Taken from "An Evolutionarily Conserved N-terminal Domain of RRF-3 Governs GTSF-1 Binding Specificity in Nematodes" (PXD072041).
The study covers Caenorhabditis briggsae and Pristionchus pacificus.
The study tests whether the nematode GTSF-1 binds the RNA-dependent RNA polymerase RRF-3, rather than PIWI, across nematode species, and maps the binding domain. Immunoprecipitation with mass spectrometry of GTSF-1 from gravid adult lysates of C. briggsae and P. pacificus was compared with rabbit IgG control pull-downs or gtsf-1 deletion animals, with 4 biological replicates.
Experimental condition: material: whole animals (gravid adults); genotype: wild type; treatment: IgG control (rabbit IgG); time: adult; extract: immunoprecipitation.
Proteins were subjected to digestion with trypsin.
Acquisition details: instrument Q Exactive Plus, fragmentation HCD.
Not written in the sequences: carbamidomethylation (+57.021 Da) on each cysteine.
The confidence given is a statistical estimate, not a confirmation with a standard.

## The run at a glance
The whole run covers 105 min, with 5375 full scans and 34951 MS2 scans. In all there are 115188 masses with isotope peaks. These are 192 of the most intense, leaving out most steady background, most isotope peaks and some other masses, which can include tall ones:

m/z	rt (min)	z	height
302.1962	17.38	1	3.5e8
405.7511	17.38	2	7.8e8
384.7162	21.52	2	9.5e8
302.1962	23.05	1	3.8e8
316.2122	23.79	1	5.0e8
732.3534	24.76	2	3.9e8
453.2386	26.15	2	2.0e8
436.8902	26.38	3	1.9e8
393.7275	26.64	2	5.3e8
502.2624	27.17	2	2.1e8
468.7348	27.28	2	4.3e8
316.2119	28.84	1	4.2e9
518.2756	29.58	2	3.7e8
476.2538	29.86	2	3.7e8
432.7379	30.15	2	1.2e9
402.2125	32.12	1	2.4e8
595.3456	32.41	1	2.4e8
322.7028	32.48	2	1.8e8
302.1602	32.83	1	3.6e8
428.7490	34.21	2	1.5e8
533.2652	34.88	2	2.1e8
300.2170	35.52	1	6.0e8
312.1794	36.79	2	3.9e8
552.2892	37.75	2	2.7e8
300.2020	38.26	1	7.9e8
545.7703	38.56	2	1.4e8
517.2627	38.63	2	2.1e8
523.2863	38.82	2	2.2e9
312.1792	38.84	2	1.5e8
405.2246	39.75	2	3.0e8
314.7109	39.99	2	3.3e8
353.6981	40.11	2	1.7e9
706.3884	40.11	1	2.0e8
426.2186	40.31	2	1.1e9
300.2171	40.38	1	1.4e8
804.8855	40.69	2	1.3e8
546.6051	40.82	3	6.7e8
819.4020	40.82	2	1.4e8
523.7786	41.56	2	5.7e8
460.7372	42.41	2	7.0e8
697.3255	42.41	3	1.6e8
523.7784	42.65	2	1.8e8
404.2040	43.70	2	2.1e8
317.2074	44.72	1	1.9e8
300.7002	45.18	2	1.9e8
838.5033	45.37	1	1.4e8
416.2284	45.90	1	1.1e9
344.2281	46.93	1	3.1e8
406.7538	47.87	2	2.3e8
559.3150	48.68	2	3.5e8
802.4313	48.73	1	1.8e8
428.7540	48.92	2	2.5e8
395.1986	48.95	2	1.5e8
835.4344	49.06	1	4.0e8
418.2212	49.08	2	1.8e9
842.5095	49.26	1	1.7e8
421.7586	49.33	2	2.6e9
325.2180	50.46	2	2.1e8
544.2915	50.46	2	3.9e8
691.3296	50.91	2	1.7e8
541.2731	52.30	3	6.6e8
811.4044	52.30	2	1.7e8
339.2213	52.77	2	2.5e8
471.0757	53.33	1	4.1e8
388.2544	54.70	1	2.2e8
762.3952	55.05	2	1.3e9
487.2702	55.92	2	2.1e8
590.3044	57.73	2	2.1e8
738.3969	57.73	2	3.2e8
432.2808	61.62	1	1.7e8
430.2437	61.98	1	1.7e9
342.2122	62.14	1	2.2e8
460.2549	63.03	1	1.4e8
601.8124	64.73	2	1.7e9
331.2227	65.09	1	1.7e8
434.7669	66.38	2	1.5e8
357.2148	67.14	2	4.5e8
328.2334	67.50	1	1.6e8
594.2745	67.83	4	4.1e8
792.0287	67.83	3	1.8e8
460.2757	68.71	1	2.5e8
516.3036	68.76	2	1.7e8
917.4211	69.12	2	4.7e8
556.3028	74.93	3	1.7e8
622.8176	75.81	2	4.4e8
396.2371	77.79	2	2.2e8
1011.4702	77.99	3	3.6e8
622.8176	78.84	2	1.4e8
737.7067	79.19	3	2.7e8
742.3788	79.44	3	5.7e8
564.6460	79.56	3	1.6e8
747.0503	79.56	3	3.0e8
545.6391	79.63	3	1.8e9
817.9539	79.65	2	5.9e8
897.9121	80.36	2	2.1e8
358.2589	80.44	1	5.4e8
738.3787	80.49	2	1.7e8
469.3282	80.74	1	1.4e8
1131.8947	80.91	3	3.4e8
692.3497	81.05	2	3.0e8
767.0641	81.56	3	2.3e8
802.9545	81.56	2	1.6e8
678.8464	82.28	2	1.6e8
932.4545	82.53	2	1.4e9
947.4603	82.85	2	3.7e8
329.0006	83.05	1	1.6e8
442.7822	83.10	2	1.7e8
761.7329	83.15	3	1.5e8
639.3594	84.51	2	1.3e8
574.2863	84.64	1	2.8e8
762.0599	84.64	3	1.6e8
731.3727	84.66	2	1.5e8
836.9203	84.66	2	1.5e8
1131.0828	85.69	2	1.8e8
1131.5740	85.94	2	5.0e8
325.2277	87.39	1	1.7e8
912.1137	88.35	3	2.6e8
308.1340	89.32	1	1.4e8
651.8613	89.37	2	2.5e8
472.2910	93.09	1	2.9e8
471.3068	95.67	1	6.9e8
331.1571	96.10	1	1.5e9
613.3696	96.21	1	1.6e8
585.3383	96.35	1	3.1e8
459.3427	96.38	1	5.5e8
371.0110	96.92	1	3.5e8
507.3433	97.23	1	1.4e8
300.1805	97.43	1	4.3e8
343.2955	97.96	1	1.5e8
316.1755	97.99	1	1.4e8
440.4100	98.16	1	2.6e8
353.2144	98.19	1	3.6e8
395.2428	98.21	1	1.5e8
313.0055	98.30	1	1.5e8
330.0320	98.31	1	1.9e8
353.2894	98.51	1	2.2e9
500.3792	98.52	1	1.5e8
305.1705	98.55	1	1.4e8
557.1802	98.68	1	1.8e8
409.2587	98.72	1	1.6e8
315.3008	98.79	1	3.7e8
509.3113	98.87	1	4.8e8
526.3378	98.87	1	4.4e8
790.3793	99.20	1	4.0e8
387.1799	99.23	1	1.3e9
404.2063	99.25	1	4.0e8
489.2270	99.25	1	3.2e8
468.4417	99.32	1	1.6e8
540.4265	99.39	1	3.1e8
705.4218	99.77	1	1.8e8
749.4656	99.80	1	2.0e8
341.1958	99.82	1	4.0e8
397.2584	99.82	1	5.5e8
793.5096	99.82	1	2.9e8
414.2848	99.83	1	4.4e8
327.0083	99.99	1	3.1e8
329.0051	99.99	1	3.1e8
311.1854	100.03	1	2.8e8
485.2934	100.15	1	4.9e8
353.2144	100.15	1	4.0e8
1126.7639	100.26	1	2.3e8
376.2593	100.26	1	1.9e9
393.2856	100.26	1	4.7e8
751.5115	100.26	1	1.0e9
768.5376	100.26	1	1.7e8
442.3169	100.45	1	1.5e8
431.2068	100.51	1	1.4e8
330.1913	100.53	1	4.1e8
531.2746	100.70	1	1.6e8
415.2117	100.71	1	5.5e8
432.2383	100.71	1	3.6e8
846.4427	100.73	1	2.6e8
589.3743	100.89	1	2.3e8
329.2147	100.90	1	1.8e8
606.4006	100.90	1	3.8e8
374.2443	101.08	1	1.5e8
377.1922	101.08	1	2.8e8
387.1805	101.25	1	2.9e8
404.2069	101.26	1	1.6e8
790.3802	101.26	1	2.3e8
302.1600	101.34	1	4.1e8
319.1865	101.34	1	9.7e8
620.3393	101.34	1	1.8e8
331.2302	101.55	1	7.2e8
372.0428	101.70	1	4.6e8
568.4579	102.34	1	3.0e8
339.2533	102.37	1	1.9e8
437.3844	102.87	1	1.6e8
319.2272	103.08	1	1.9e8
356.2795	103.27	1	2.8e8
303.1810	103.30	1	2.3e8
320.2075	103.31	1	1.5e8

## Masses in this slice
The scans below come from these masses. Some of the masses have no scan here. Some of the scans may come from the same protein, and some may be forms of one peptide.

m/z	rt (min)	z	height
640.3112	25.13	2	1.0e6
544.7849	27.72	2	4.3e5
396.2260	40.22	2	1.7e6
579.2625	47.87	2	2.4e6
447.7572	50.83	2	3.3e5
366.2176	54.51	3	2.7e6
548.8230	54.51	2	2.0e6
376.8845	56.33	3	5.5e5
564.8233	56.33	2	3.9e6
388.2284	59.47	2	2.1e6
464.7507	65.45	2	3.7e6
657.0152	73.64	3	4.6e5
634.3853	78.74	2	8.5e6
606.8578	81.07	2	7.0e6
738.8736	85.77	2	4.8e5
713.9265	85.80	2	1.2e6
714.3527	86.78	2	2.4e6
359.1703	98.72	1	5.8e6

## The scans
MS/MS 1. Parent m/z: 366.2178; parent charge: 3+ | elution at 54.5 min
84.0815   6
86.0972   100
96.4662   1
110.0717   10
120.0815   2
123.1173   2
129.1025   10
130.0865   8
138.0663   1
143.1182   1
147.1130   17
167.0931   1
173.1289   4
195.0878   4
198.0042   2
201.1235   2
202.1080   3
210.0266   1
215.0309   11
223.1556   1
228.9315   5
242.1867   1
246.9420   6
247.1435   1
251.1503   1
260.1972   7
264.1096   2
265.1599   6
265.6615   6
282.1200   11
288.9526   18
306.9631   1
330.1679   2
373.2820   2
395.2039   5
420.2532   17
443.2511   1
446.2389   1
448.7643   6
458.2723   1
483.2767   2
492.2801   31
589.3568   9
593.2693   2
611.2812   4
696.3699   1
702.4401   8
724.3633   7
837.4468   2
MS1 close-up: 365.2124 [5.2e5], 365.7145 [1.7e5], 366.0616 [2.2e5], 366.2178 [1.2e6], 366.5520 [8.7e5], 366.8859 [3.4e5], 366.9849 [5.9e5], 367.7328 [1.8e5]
What each peak is:
147.1130 y_1+
260.1972 y_2+
373.2820 y_3+
589.3568 y_5+
702.4401 y_6+
420.2532 y_7++
448.7643 y_8++
492.2801 y_9++
201.1235 b_2+
395.2039 b_4+
724.3633 b_7+
837.4468 b_8+
129.1025 y_1-H2O+
130.0865 y_1-NH3+
242.1867 y_2-H2O+
483.2767 y_9-H2O++
173.1289 a_2+
696.3699 a_7+
167.0931 internal GH-CO
195.0878 internal GH
223.1556 internal HI-CO
251.1503 internal HI
264.1096 internal SGH-H2O
282.1200 internal SGH
330.1679 internal ISE
443.2511 internal ISEI
84.0815 immonium K-NH3
86.0972 immonium L/I
110.0717 immonium H
Rank 1: LSGHISEILK
Certainty: 99%

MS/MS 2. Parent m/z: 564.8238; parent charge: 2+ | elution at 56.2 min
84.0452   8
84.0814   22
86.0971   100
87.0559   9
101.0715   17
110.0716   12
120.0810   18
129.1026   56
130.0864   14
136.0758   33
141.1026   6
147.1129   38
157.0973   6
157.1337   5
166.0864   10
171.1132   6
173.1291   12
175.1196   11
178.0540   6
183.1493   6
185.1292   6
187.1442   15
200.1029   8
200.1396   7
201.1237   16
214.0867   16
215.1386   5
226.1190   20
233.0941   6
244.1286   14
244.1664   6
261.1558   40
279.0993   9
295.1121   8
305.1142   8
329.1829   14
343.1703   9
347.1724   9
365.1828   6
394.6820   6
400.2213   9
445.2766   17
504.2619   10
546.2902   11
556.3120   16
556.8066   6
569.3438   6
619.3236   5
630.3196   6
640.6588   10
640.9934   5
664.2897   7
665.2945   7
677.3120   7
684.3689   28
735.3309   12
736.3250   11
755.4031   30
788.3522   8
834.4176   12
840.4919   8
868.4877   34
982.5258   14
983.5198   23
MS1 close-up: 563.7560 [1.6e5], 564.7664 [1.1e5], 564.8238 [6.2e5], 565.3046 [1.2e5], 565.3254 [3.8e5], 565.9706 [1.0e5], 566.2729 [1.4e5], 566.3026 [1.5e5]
What each peak is:
147.1129 y_1+
261.1558 y_2+
445.2766 y_4+
343.1703 b_3+
569.3438 b_5+
684.3689 b_6+
755.4031 b_7+
868.4877 b_8+
982.5258 b_9+
129.1026 y_1-H2O+
130.0864 y_1-NH3+
244.1286 y_2-NH3+
840.4919 a_8+
556.3120 p-NH3++
84.0814 immonium K-NH3
86.0971 immonium L/I
87.0559 immonium N
Rank 1: RADIIDALNK
Certainty: 99%

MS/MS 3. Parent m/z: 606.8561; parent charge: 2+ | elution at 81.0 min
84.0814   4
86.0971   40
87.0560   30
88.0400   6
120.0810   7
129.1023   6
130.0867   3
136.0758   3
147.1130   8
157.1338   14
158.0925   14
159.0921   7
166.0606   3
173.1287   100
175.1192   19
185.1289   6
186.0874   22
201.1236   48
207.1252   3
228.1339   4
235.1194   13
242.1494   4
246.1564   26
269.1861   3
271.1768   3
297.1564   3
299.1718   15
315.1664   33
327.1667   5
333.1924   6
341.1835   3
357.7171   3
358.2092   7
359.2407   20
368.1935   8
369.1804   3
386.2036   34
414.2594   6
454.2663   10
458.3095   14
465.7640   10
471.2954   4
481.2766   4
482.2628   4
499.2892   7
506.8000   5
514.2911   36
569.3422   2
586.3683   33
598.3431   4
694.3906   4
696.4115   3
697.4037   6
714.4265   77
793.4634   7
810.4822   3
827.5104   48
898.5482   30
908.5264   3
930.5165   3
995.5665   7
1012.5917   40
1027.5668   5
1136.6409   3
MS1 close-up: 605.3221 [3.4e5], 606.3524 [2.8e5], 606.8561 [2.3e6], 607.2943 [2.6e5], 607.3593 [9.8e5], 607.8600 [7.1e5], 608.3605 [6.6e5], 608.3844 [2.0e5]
What each peak is:
175.1192 y_1+
246.1564 y_2+
359.2407 y_3+
458.3095 y_4+
586.3683 y_5+
714.4265 y_6+
357.7171 y_6++
827.5104 y_7+
414.2594 y_7++
898.5482 y_8+
1012.5917 y_9+
506.8000 y_9++
201.1236 b_2+
315.1664 b_3+
386.2036 b_4+
499.2892 b_5+
158.0925 y_1-NH3+
569.3422 y_5-NH3+
697.4037 y_6-NH3+
810.4822 y_7-NH3+
995.5665 y_9-NH3+
297.1564 b_3-H2O+
368.1935 b_4-H2O+
369.1804 b_4-NH3+
481.2766 b_5-H2O+
482.2628 b_5-NH3+
173.1287 a_2+
358.2092 a_4+
471.2954 a_5+
598.3431 p-NH3++
157.1338 internal AL-CO
185.1289 internal AL
186.0874 internal NA
228.1339 internal LN
242.1494 internal LQ
299.1718 internal LNA
86.0971 immonium L/I
87.0560 immonium N
Rank 1: SLNALQQVLAR
Certainty: 99%

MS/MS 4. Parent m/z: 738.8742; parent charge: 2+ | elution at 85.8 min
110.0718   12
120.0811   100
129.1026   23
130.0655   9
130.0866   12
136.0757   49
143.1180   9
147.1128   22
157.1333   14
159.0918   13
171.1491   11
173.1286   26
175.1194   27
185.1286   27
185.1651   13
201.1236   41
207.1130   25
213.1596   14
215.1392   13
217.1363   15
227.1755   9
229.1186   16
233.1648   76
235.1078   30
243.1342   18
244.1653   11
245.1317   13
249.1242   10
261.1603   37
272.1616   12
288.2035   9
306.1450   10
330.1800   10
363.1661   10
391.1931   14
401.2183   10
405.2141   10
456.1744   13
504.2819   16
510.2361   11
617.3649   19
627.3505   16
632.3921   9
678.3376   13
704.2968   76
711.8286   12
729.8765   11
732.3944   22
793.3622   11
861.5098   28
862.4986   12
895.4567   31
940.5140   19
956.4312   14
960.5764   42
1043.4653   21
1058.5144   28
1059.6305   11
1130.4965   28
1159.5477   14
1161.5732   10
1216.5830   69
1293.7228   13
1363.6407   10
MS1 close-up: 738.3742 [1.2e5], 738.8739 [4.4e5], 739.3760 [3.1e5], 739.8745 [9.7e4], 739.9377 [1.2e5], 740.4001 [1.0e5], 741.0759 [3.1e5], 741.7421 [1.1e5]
What each peak is:
175.1194 y_1+
391.1931 y_3+
504.2819 y_4+
617.3649 y_5+
732.3944 y_6+
895.4567 y_7+
1058.5144 y_8+
1159.5477 y_9+
1216.5830 y_10+
1363.6407 y_11+
261.1603 b_2+
401.2183 b_4-H2O+
233.1648 a_2+
729.8765 p-H2O++
306.1450 internal FGT
120.0811 immonium F
136.0757 immonium Y
Rank 1: IFGTYYDLLSER
Certainty: 99%

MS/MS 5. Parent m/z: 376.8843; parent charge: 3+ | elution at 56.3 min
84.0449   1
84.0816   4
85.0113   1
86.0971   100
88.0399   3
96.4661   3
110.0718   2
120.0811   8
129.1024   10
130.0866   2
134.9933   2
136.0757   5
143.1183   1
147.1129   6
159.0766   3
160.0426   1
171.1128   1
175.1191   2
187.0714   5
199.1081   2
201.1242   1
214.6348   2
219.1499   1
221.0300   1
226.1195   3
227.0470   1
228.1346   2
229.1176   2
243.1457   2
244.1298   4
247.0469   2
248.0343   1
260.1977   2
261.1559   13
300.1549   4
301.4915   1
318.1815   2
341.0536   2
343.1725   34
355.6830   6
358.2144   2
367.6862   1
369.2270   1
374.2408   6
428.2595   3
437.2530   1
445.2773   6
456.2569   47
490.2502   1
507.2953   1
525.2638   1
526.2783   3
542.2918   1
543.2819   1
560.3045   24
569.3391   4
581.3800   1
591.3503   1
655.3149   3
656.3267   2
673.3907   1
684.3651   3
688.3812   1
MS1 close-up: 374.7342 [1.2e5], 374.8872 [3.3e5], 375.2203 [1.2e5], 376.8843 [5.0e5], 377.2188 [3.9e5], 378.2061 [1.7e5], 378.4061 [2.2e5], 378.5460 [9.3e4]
Same neutral mass as scan 2, in a different charge state and at about the same time. Recurring here: that scan's b_3+, b_5+, b_6+, y_1+, y_2+ and y_4+.
What each peak is:
147.1129 y_1+
261.1559 y_2+
374.2408 y_3+
445.2773 y_4+
560.3045 y_5+
673.3907 y_6+
343.1725 b_3+
456.2569 b_4+
569.3391 b_5+
684.3651 b_6+
129.1024 y_1-H2O+
130.0866 y_1-NH3+
243.1457 y_2-H2O+
244.1298 y_2-NH3+
542.2918 y_5-H2O+
543.2819 y_5-NH3+
428.2595 a_4+
159.0766 internal AD-CO
187.0714 internal AD
201.1242 internal DI-CO
228.1346 internal LN
229.1176 internal DI
300.1549 internal ADI
84.0816 immonium K-NH3
86.0971 immonium L/I
88.0399 immonium D
Rank 1: RADIIDALNK
Certainty: 99%

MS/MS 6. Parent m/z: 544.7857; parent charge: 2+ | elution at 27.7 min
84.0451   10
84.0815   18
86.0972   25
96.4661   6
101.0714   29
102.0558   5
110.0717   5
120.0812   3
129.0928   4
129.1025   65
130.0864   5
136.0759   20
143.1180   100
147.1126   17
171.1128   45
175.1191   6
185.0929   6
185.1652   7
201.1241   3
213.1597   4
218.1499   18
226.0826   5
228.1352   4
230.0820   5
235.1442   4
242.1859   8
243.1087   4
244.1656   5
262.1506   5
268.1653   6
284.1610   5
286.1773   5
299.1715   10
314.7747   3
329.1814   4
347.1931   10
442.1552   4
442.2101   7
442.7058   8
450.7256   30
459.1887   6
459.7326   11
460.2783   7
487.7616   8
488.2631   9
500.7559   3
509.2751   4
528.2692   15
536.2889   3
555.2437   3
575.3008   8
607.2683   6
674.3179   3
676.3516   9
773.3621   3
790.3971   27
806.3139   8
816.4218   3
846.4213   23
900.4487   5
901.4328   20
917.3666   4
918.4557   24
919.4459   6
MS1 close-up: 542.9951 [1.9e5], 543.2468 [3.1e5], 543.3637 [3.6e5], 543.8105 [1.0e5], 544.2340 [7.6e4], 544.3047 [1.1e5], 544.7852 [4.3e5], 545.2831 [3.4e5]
What each peak is:
147.1126 y_1+
218.1499 y_2+
347.1931 y_3+
460.2783 y_4+
575.3008 y_5+
676.3516 y_6+
790.3971 y_7+
918.4557 y_8+
459.7326 y_8++
171.1128 b_2+
299.1715 b_3+
129.1025 y_1-H2O+
130.0864 y_1-NH3+
201.1241 y_2-NH3+
329.1814 y_3-H2O+
773.3621 y_7-NH3+
900.4487 y_8-H2O+
901.4328 y_8-NH3+
450.7256 y_8-H2O++
500.7559 y_9-NH3++
143.1180 a_2+
228.1352 internal VQ
243.1087 internal QN
84.0451 immonium E-H2O
84.0815 immonium K-NH3
86.0972 immonium L/I
101.0714 immonium Q
102.0558 immonium E
Rank 1: AVQNTDLEAK
Certainty: 99%

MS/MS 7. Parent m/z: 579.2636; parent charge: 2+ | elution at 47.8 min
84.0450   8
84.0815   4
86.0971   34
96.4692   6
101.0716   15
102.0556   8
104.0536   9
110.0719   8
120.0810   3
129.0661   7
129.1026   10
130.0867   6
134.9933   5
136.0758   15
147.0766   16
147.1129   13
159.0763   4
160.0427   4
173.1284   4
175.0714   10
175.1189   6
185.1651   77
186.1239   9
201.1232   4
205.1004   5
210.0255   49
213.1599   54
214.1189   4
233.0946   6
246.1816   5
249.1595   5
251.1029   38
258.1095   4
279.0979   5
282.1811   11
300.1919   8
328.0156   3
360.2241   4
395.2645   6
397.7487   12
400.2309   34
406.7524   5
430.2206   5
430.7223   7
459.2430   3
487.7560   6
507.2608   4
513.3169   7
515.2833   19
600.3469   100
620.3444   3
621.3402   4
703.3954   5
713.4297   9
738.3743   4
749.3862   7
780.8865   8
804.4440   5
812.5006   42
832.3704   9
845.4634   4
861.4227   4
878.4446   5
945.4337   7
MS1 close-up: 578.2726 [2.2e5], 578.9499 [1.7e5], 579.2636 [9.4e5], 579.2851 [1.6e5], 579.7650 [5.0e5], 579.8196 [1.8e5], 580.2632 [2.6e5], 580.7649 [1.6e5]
What each peak is: nothing assigned
Rank 1: unidentified

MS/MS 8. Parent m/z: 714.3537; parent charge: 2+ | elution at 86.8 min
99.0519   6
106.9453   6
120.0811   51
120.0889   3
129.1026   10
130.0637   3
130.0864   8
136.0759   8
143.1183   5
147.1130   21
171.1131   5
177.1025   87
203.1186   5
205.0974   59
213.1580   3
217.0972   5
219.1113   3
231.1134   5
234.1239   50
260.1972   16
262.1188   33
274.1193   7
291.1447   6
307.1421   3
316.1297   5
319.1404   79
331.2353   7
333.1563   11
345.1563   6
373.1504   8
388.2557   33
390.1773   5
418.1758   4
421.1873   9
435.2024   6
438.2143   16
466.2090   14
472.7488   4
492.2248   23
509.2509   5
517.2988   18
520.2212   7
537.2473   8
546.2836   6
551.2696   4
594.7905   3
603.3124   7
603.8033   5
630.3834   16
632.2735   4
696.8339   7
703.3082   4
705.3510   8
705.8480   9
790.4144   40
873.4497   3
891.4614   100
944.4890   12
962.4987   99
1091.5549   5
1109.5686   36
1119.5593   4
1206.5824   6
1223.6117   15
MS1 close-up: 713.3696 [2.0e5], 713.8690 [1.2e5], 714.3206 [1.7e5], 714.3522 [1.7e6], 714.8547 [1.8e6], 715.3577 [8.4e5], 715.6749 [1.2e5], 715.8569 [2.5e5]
What each peak is:
147.1130 y_1+
260.1972 y_2+
331.2353 y_3+
388.2557 y_4+
517.2988 y_5+
630.3834 y_6+
790.4144 y_7+
891.4614 y_8+
962.4987 y_9+
1109.5686 y_10+
1223.6117 y_11+
205.0974 b_2+
319.1404 b_3+
466.2090 b_4+
537.2473 b_5+
129.1026 y_1-H2O+
130.0864 y_1-NH3+
873.4497 y_8-H2O+
944.4890 y_9-H2O+
472.7488 y_9-H2O++
1091.5549 y_10-H2O+
546.2836 y_10-H2O++
1206.5824 y_11-NH3+
520.2212 b_5-NH3+
177.1025 a_2+
291.1447 a_3+
438.2143 a_4+
509.2509 a_5+
705.3510 p-H2O++
219.1113 internal FA
234.1239 internal FN-CO
262.1188 internal FN
333.1563 internal NFA
120.0811 immonium F
705.8480 p-H2O++ 13C
Rank 1: GFNFATCLEGALK
Certainty: 99%

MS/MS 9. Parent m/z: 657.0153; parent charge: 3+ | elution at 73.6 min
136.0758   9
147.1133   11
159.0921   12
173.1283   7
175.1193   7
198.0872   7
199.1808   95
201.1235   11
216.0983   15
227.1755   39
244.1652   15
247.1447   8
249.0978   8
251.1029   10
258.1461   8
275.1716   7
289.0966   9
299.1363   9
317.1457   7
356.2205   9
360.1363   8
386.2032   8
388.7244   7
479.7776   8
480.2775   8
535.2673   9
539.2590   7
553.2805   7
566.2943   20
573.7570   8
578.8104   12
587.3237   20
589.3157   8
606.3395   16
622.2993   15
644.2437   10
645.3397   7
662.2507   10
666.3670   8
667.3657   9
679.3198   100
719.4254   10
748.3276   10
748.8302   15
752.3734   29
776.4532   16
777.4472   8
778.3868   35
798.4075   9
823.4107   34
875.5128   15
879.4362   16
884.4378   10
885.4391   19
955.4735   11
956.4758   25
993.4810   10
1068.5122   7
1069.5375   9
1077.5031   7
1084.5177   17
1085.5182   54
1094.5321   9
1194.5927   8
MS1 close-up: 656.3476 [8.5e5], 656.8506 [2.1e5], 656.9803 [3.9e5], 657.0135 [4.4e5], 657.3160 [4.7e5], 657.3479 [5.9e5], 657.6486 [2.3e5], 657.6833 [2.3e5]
What each peak is:
175.1193 y_1+
535.2673 y_4+
622.2993 y_5+
679.3198 y_6+
778.3868 y_7+
879.4362 y_8+
993.4810 y_9+
1094.5321 y_10+
606.3395 b_6+
719.4254 b_7+
776.4532 b_8+
388.7244 b_8++
875.5128 b_9+
1077.5031 y_10-NH3+
539.2590 y_10-NH3++
249.0978 b_2-NH3+
589.3157 b_6-NH3+
479.7776 b_10-H2O++
587.3237 b_12-H2O++
258.1461 internal GVT
299.1363 internal TNT-H2O
317.1457 internal TNT
480.2775 b_10-H2O++ 13C
Rank 1: QHGALVIGVTNTVGSSICR
Certainty: 99%

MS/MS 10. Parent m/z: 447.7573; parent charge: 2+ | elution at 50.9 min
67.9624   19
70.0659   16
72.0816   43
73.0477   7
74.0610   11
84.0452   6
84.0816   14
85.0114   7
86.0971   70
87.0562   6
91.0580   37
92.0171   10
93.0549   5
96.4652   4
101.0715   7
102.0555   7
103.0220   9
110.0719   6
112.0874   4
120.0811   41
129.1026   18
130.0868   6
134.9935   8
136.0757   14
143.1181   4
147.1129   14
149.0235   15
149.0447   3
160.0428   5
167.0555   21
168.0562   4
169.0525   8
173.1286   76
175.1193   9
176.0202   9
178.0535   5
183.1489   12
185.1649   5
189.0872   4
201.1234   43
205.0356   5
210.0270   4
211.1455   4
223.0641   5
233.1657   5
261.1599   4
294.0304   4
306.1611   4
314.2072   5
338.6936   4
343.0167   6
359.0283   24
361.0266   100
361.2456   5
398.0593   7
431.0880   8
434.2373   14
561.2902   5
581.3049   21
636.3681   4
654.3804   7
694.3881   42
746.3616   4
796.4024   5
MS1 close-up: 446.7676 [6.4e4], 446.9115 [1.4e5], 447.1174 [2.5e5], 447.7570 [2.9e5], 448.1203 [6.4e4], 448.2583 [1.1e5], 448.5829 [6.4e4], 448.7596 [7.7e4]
What each peak is:
175.1193 y_1+
434.2373 y_4+
581.3049 y_5+
694.3881 y_6+
201.1234 b_2+
314.2072 b_3+
338.6936 y_6-H2O++
74.0610 a_1+
173.1286 a_2+
189.0872 internal TS
233.1657 internal LF-CO
261.1599 internal LF
72.0816 immonium V
86.0971 immonium L/I
112.0874 immonium R-NH3
120.0811 immonium F
Rank 1: TVLFTSAR
Certainty: 50%

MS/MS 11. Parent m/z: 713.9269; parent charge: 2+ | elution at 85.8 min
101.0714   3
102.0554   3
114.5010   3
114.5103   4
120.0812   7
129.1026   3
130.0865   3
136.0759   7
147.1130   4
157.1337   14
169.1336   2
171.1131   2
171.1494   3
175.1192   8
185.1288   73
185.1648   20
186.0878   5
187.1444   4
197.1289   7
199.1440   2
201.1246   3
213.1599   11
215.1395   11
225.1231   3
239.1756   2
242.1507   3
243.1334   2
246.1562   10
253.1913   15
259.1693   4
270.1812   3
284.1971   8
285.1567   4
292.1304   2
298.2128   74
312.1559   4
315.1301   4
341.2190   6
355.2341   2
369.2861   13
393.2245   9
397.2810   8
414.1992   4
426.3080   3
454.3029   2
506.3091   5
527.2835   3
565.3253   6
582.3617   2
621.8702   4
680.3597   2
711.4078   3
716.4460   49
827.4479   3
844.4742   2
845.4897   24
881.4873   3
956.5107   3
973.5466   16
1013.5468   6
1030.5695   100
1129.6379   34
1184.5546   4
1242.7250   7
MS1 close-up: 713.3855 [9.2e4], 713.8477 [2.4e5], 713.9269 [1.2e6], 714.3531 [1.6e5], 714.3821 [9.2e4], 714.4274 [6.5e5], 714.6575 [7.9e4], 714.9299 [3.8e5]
What each peak is:
175.1192 y_1+
246.1562 y_2+
393.2245 y_3+
506.3091 y_4+
716.4460 y_6+
845.4897 y_7+
973.5466 y_8+
1030.5695 y_9+
1129.6379 y_10+
565.3253 y_10++
1242.7250 y_11+
621.8702 y_11++
185.1288 b_2+
298.2128 b_3+
397.2810 b_4+
454.3029 b_5+
582.3617 b_6+
711.4078 b_7+
1013.5468 y_9-NH3+
157.1337 a_2+
369.2861 a_4+
426.3080 a_5+
185.1648 internal LV-CO
186.0878 internal GQ
213.1599 internal LV
270.1812 internal LVG
284.1971 internal ALV
285.1567 internal VGQ
315.1301 internal GQE
341.2190 internal ALVG
414.1992 internal VGQE
101.0714 immonium Q
102.0554 immonium E
120.0812 immonium F
Rank 1: IALVGQEPILFAR
Certainty: 99%

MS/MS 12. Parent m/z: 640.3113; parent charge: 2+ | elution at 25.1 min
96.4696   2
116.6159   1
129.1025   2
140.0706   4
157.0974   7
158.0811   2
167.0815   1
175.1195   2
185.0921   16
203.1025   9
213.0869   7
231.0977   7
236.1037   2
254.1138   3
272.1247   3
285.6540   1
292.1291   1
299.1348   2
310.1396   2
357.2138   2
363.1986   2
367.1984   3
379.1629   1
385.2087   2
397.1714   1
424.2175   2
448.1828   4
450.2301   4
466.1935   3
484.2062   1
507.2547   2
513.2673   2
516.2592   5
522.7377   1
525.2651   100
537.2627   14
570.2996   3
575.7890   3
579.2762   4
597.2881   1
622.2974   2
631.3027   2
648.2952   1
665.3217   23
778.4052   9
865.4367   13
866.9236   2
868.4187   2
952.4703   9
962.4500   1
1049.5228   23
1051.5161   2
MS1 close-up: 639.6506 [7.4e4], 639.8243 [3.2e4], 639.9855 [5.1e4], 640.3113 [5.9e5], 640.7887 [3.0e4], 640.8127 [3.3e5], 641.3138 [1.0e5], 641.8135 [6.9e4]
What each peak is:
175.1195 y_1+
363.1986 y_3+
450.2301 y_4+
537.2627 y_5+
665.3217 y_6+
778.4052 y_7+
865.4367 y_8+
952.4703 y_9+
1049.5228 y_10+
525.2651 y_10++
575.7890 y_11++
231.0977 b_2+
648.2952 y_6-NH3+
424.2175 y_8-H2O++
516.2592 y_10-H2O++
213.0869 b_2-H2O+
310.1396 b_3-H2O+
397.1714 b_4-H2O+
484.2062 b_5-H2O+
597.2881 b_6-H2O+
203.1025 a_2+
631.3027 p-H2O++
157.0974 internal PS-CO
167.0815 internal PS-H2O
185.0921 internal PS
254.1138 internal PSS-H2O
272.1247 internal PSS
385.2087 internal PSSI
513.2673 internal PSSIQ
Rank 1: ETPSSIQSSSTR
Certainty: 99%

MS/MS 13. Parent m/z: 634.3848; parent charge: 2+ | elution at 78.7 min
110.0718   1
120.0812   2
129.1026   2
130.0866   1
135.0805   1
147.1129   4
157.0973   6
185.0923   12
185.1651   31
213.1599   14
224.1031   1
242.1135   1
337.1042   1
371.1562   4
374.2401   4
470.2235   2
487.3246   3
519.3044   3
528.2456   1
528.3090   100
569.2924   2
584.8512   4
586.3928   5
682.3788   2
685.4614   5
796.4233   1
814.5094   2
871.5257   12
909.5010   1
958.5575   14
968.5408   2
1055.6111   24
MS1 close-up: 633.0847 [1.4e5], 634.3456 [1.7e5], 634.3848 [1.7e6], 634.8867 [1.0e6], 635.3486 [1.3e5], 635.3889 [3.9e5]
What each peak is:
147.1129 y_1+
374.2401 y_4+
487.3246 y_5+
586.3928 y_6+
685.4614 y_7+
814.5094 y_8+
871.5257 y_9+
958.5575 y_10+
1055.6111 y_11+
528.3090 y_11++
584.8512 y_12++
213.1599 b_2+
682.3788 b_7+
129.1026 y_1-H2O+
130.0866 y_1-NH3+
519.3044 y_11-H2O++
185.1651 a_2+
157.0973 internal PS-CO
185.0923 internal PS
224.1031 internal PSG-H2O
242.1135 internal PSG
371.1562 internal PSGE
470.2235 internal PSGEV
569.2924 internal PSGEVV
Rank 1: VLPSGEVVLGGIK
Certainty: 99%

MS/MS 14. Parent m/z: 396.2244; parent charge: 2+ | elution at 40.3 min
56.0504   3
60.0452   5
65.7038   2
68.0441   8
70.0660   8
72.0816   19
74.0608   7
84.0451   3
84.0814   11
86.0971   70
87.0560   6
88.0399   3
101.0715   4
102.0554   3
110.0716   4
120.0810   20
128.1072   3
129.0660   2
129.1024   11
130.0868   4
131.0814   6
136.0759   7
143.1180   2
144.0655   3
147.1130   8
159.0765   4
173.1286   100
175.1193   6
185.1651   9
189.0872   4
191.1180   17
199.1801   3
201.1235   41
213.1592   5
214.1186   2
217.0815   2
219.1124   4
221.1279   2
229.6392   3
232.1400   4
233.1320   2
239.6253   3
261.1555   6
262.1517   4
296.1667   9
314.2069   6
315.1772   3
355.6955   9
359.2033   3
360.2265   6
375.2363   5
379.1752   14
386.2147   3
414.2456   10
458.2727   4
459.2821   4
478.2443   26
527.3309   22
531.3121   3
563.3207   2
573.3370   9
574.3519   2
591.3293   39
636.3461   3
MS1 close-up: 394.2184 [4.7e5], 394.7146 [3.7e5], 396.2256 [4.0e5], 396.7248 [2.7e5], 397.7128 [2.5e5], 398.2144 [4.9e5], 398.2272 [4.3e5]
What each peak is:
175.1193 y_1+
232.1400 y_2+
379.1752 y_3+
478.2443 y_4+
239.6253 y_4++
591.3293 y_5+
296.1667 y_5++
201.1235 b_2+
314.2069 b_3+
315.1772 y_3-CH4SO+
414.2456 y_4-CH4SO+
527.3309 y_5-CH4SO+
60.0452 a_1+
173.1286 a_2+
185.1651 internal LV-CO
213.1592 internal LV
72.0816 immonium V
86.0971 immonium L/I
Rank 1: SLLVM(ox)GR
Certainty: 85%

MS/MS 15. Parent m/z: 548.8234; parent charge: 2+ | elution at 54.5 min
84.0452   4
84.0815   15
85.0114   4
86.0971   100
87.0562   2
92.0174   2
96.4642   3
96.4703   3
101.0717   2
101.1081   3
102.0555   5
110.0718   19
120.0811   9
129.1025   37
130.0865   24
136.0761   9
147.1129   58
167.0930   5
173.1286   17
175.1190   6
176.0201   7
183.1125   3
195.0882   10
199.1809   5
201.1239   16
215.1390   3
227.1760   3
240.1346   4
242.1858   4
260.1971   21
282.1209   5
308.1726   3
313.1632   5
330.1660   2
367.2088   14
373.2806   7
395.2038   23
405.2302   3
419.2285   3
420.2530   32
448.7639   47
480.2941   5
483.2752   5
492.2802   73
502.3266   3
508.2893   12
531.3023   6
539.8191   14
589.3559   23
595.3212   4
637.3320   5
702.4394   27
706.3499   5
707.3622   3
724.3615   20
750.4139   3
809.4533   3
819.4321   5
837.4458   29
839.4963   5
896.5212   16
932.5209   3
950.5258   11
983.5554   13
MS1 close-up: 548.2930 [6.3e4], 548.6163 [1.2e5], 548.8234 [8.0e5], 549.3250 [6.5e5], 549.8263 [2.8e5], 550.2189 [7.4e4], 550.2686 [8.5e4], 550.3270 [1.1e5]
Same neutral mass as scan 1, at another charge and at about the same time. The peaks in common include that scan's y_1+, y_2+, y_3+, y_5+, y_6+, y_7++, y_8++ and y_9++.
What each peak is:
147.1129 y_1+
260.1971 y_2+
373.2806 y_3+
502.3266 y_4+
589.3559 y_5+
702.4394 y_6+
839.4963 y_7+
420.2530 y_7++
896.5212 y_8+
448.7639 y_8++
983.5554 y_9+
492.2802 y_9++
201.1239 b_2+
395.2038 b_4+
508.2893 b_5+
595.3212 b_6+
724.3615 b_7+
837.4458 b_8+
419.2285 b_8++
950.5258 b_9+
129.1025 y_1-H2O+
130.0865 y_1-NH3+
242.1858 y_2-H2O+
483.2752 y_9-H2O++
183.1125 b_2-H2O+
240.1346 b_3-H2O+
706.3499 b_7-H2O+
819.4321 b_8-H2O+
932.5209 b_9-H2O+
173.1286 a_2+
367.2088 a_4+
480.2941 a_5+
809.4533 a_8+
539.8191 p-H2O++
167.0930 internal GH-CO
195.0882 internal GH
199.1809 internal IL-CO
227.1760 internal IL
282.1209 internal SGH
308.1726 internal GHI
330.1660 internal ISE
84.0452 immonium E-H2O
84.0815 immonium K-NH3
86.0971 immonium L/I
101.1081 immonium K
102.0555 immonium E
110.0718 immonium H
Rank 1: LSGHISEILK
Certainty: 99%

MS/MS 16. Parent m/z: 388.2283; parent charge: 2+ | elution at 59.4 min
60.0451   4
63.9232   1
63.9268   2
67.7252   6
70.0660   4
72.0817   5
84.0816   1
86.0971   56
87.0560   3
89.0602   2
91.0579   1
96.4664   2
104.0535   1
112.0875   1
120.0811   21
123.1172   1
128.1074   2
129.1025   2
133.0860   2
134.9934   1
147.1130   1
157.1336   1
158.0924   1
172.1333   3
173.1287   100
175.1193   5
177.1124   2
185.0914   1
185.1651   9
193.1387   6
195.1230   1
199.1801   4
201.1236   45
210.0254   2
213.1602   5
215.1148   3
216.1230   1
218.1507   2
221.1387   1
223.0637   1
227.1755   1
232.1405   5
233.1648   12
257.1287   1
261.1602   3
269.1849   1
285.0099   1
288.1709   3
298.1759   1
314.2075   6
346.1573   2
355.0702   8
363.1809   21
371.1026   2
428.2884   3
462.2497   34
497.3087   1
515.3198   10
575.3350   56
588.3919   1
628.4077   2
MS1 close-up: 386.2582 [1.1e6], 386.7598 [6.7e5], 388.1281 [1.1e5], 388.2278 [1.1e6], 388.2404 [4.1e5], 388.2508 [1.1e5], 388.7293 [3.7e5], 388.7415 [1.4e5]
Compared with scan 14, this peptide measures about 15.99 Da lighter. Shared peaks include that scan's b_2+, b_3+, y_1+ and y_2+. Moved by the same mass, divided by the ion's charge: that scan's y_3+ to 363.1809, y_4+ to 462.2497, y_5+ to 575.3350, y_5++ to 288.1709.
What each peak is:
175.1193 y_1+
232.1405 y_2+
363.1809 y_3+
462.2497 y_4+
575.3350 y_5+
288.1709 y_5++
201.1236 b_2+
314.2075 b_3+
158.0924 y_1-NH3+
215.1148 y_2-NH3+
346.1573 y_3-NH3+
60.0451 a_1+
173.1287 a_2+
185.1651 internal LV-CO
199.1801 internal LL-CO
213.1602 internal LV
227.1755 internal LL
72.0817 immonium V
86.0971 immonium L/I
104.0535 immonium M
112.0875 immonium R-NH3
Rank 1: SLLVMGR
Certainty: 98%

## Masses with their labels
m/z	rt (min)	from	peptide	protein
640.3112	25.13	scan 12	ETPSSIQSSSTR	ABC-type antigen peptide transporter (A0A2A6BLX2)
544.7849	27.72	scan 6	AVQNTDLEAK	Mtr-4 (A0A2A6B3M6)
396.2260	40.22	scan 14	SLLVM(ox)GR	glutamine--fructose-6-phosphate transaminase (isomerizing) (A0A2A6CML9)
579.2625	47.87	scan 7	no label	-
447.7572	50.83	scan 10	TVLFTSAR (only a guess)	Mtr-4 (A0A2A6B3M6), if the peptide is right
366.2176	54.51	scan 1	LSGHISEILK	glutamine--fructose-6-phosphate transaminase (isomerizing) (A0A2A6CML9)
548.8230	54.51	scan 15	LSGHISEILK	glutamine--fructose-6-phosphate transaminase (isomerizing) (A0A2A6CML9)
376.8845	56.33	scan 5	RADIIDALNK	glutamine--fructose-6-phosphate transaminase (isomerizing) (A0A2A6CML9)
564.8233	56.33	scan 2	RADIIDALNK	glutamine--fructose-6-phosphate transaminase (isomerizing) (A0A2A6CML9)
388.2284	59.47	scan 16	SLLVMGR	glutamine--fructose-6-phosphate transaminase (isomerizing) (A0A2A6CML9)
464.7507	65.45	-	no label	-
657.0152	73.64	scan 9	QHGALVIGVTNTVGSSICR	glutamine--fructose-6-phosphate transaminase (isomerizing) (A0A2A6CML9)
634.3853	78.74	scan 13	VLPSGEVVLGGIK	glutamine--fructose-6-phosphate transaminase (isomerizing) (A0A2A6CML9)
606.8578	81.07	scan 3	SLNALQQVLAR	glutamine--fructose-6-phosphate transaminase (isomerizing) (A0A2A6CML9)
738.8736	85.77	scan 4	IFGTYYDLLSER	ABC-type antigen peptide transporter (A0A2A6BLX2)
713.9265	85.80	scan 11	IALVGQEPILFAR	ABC-type antigen peptide transporter (A0A2A6BLX2)
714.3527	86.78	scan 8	GFNFATCLEGALK	glutamine--fructose-6-phosphate transaminase (isomerizing) (A0A2A6CML9)
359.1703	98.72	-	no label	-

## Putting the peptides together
- Scans 1, 2, 3, 5, 8, 9, 13, 14, 15 and 16: 7 peptides of glutamine--fructose-6-phosphate transaminase (isomerizing) (WBGene00105940, A0A2A6CML9, Pristionchus pacificus). These scans cover residues 434-446, 527-545, 592-611, 628-647 and 691-701 of its 771 residues.
- Scans 4, 11 and 12: 3 peptides of ABC-type antigen peptide transporter (WBGene00274002, A0A2A6BLX2, Pristionchus pacificus). These scans cover residues 339-350, 575-587 and 741-752 of its 788 residues.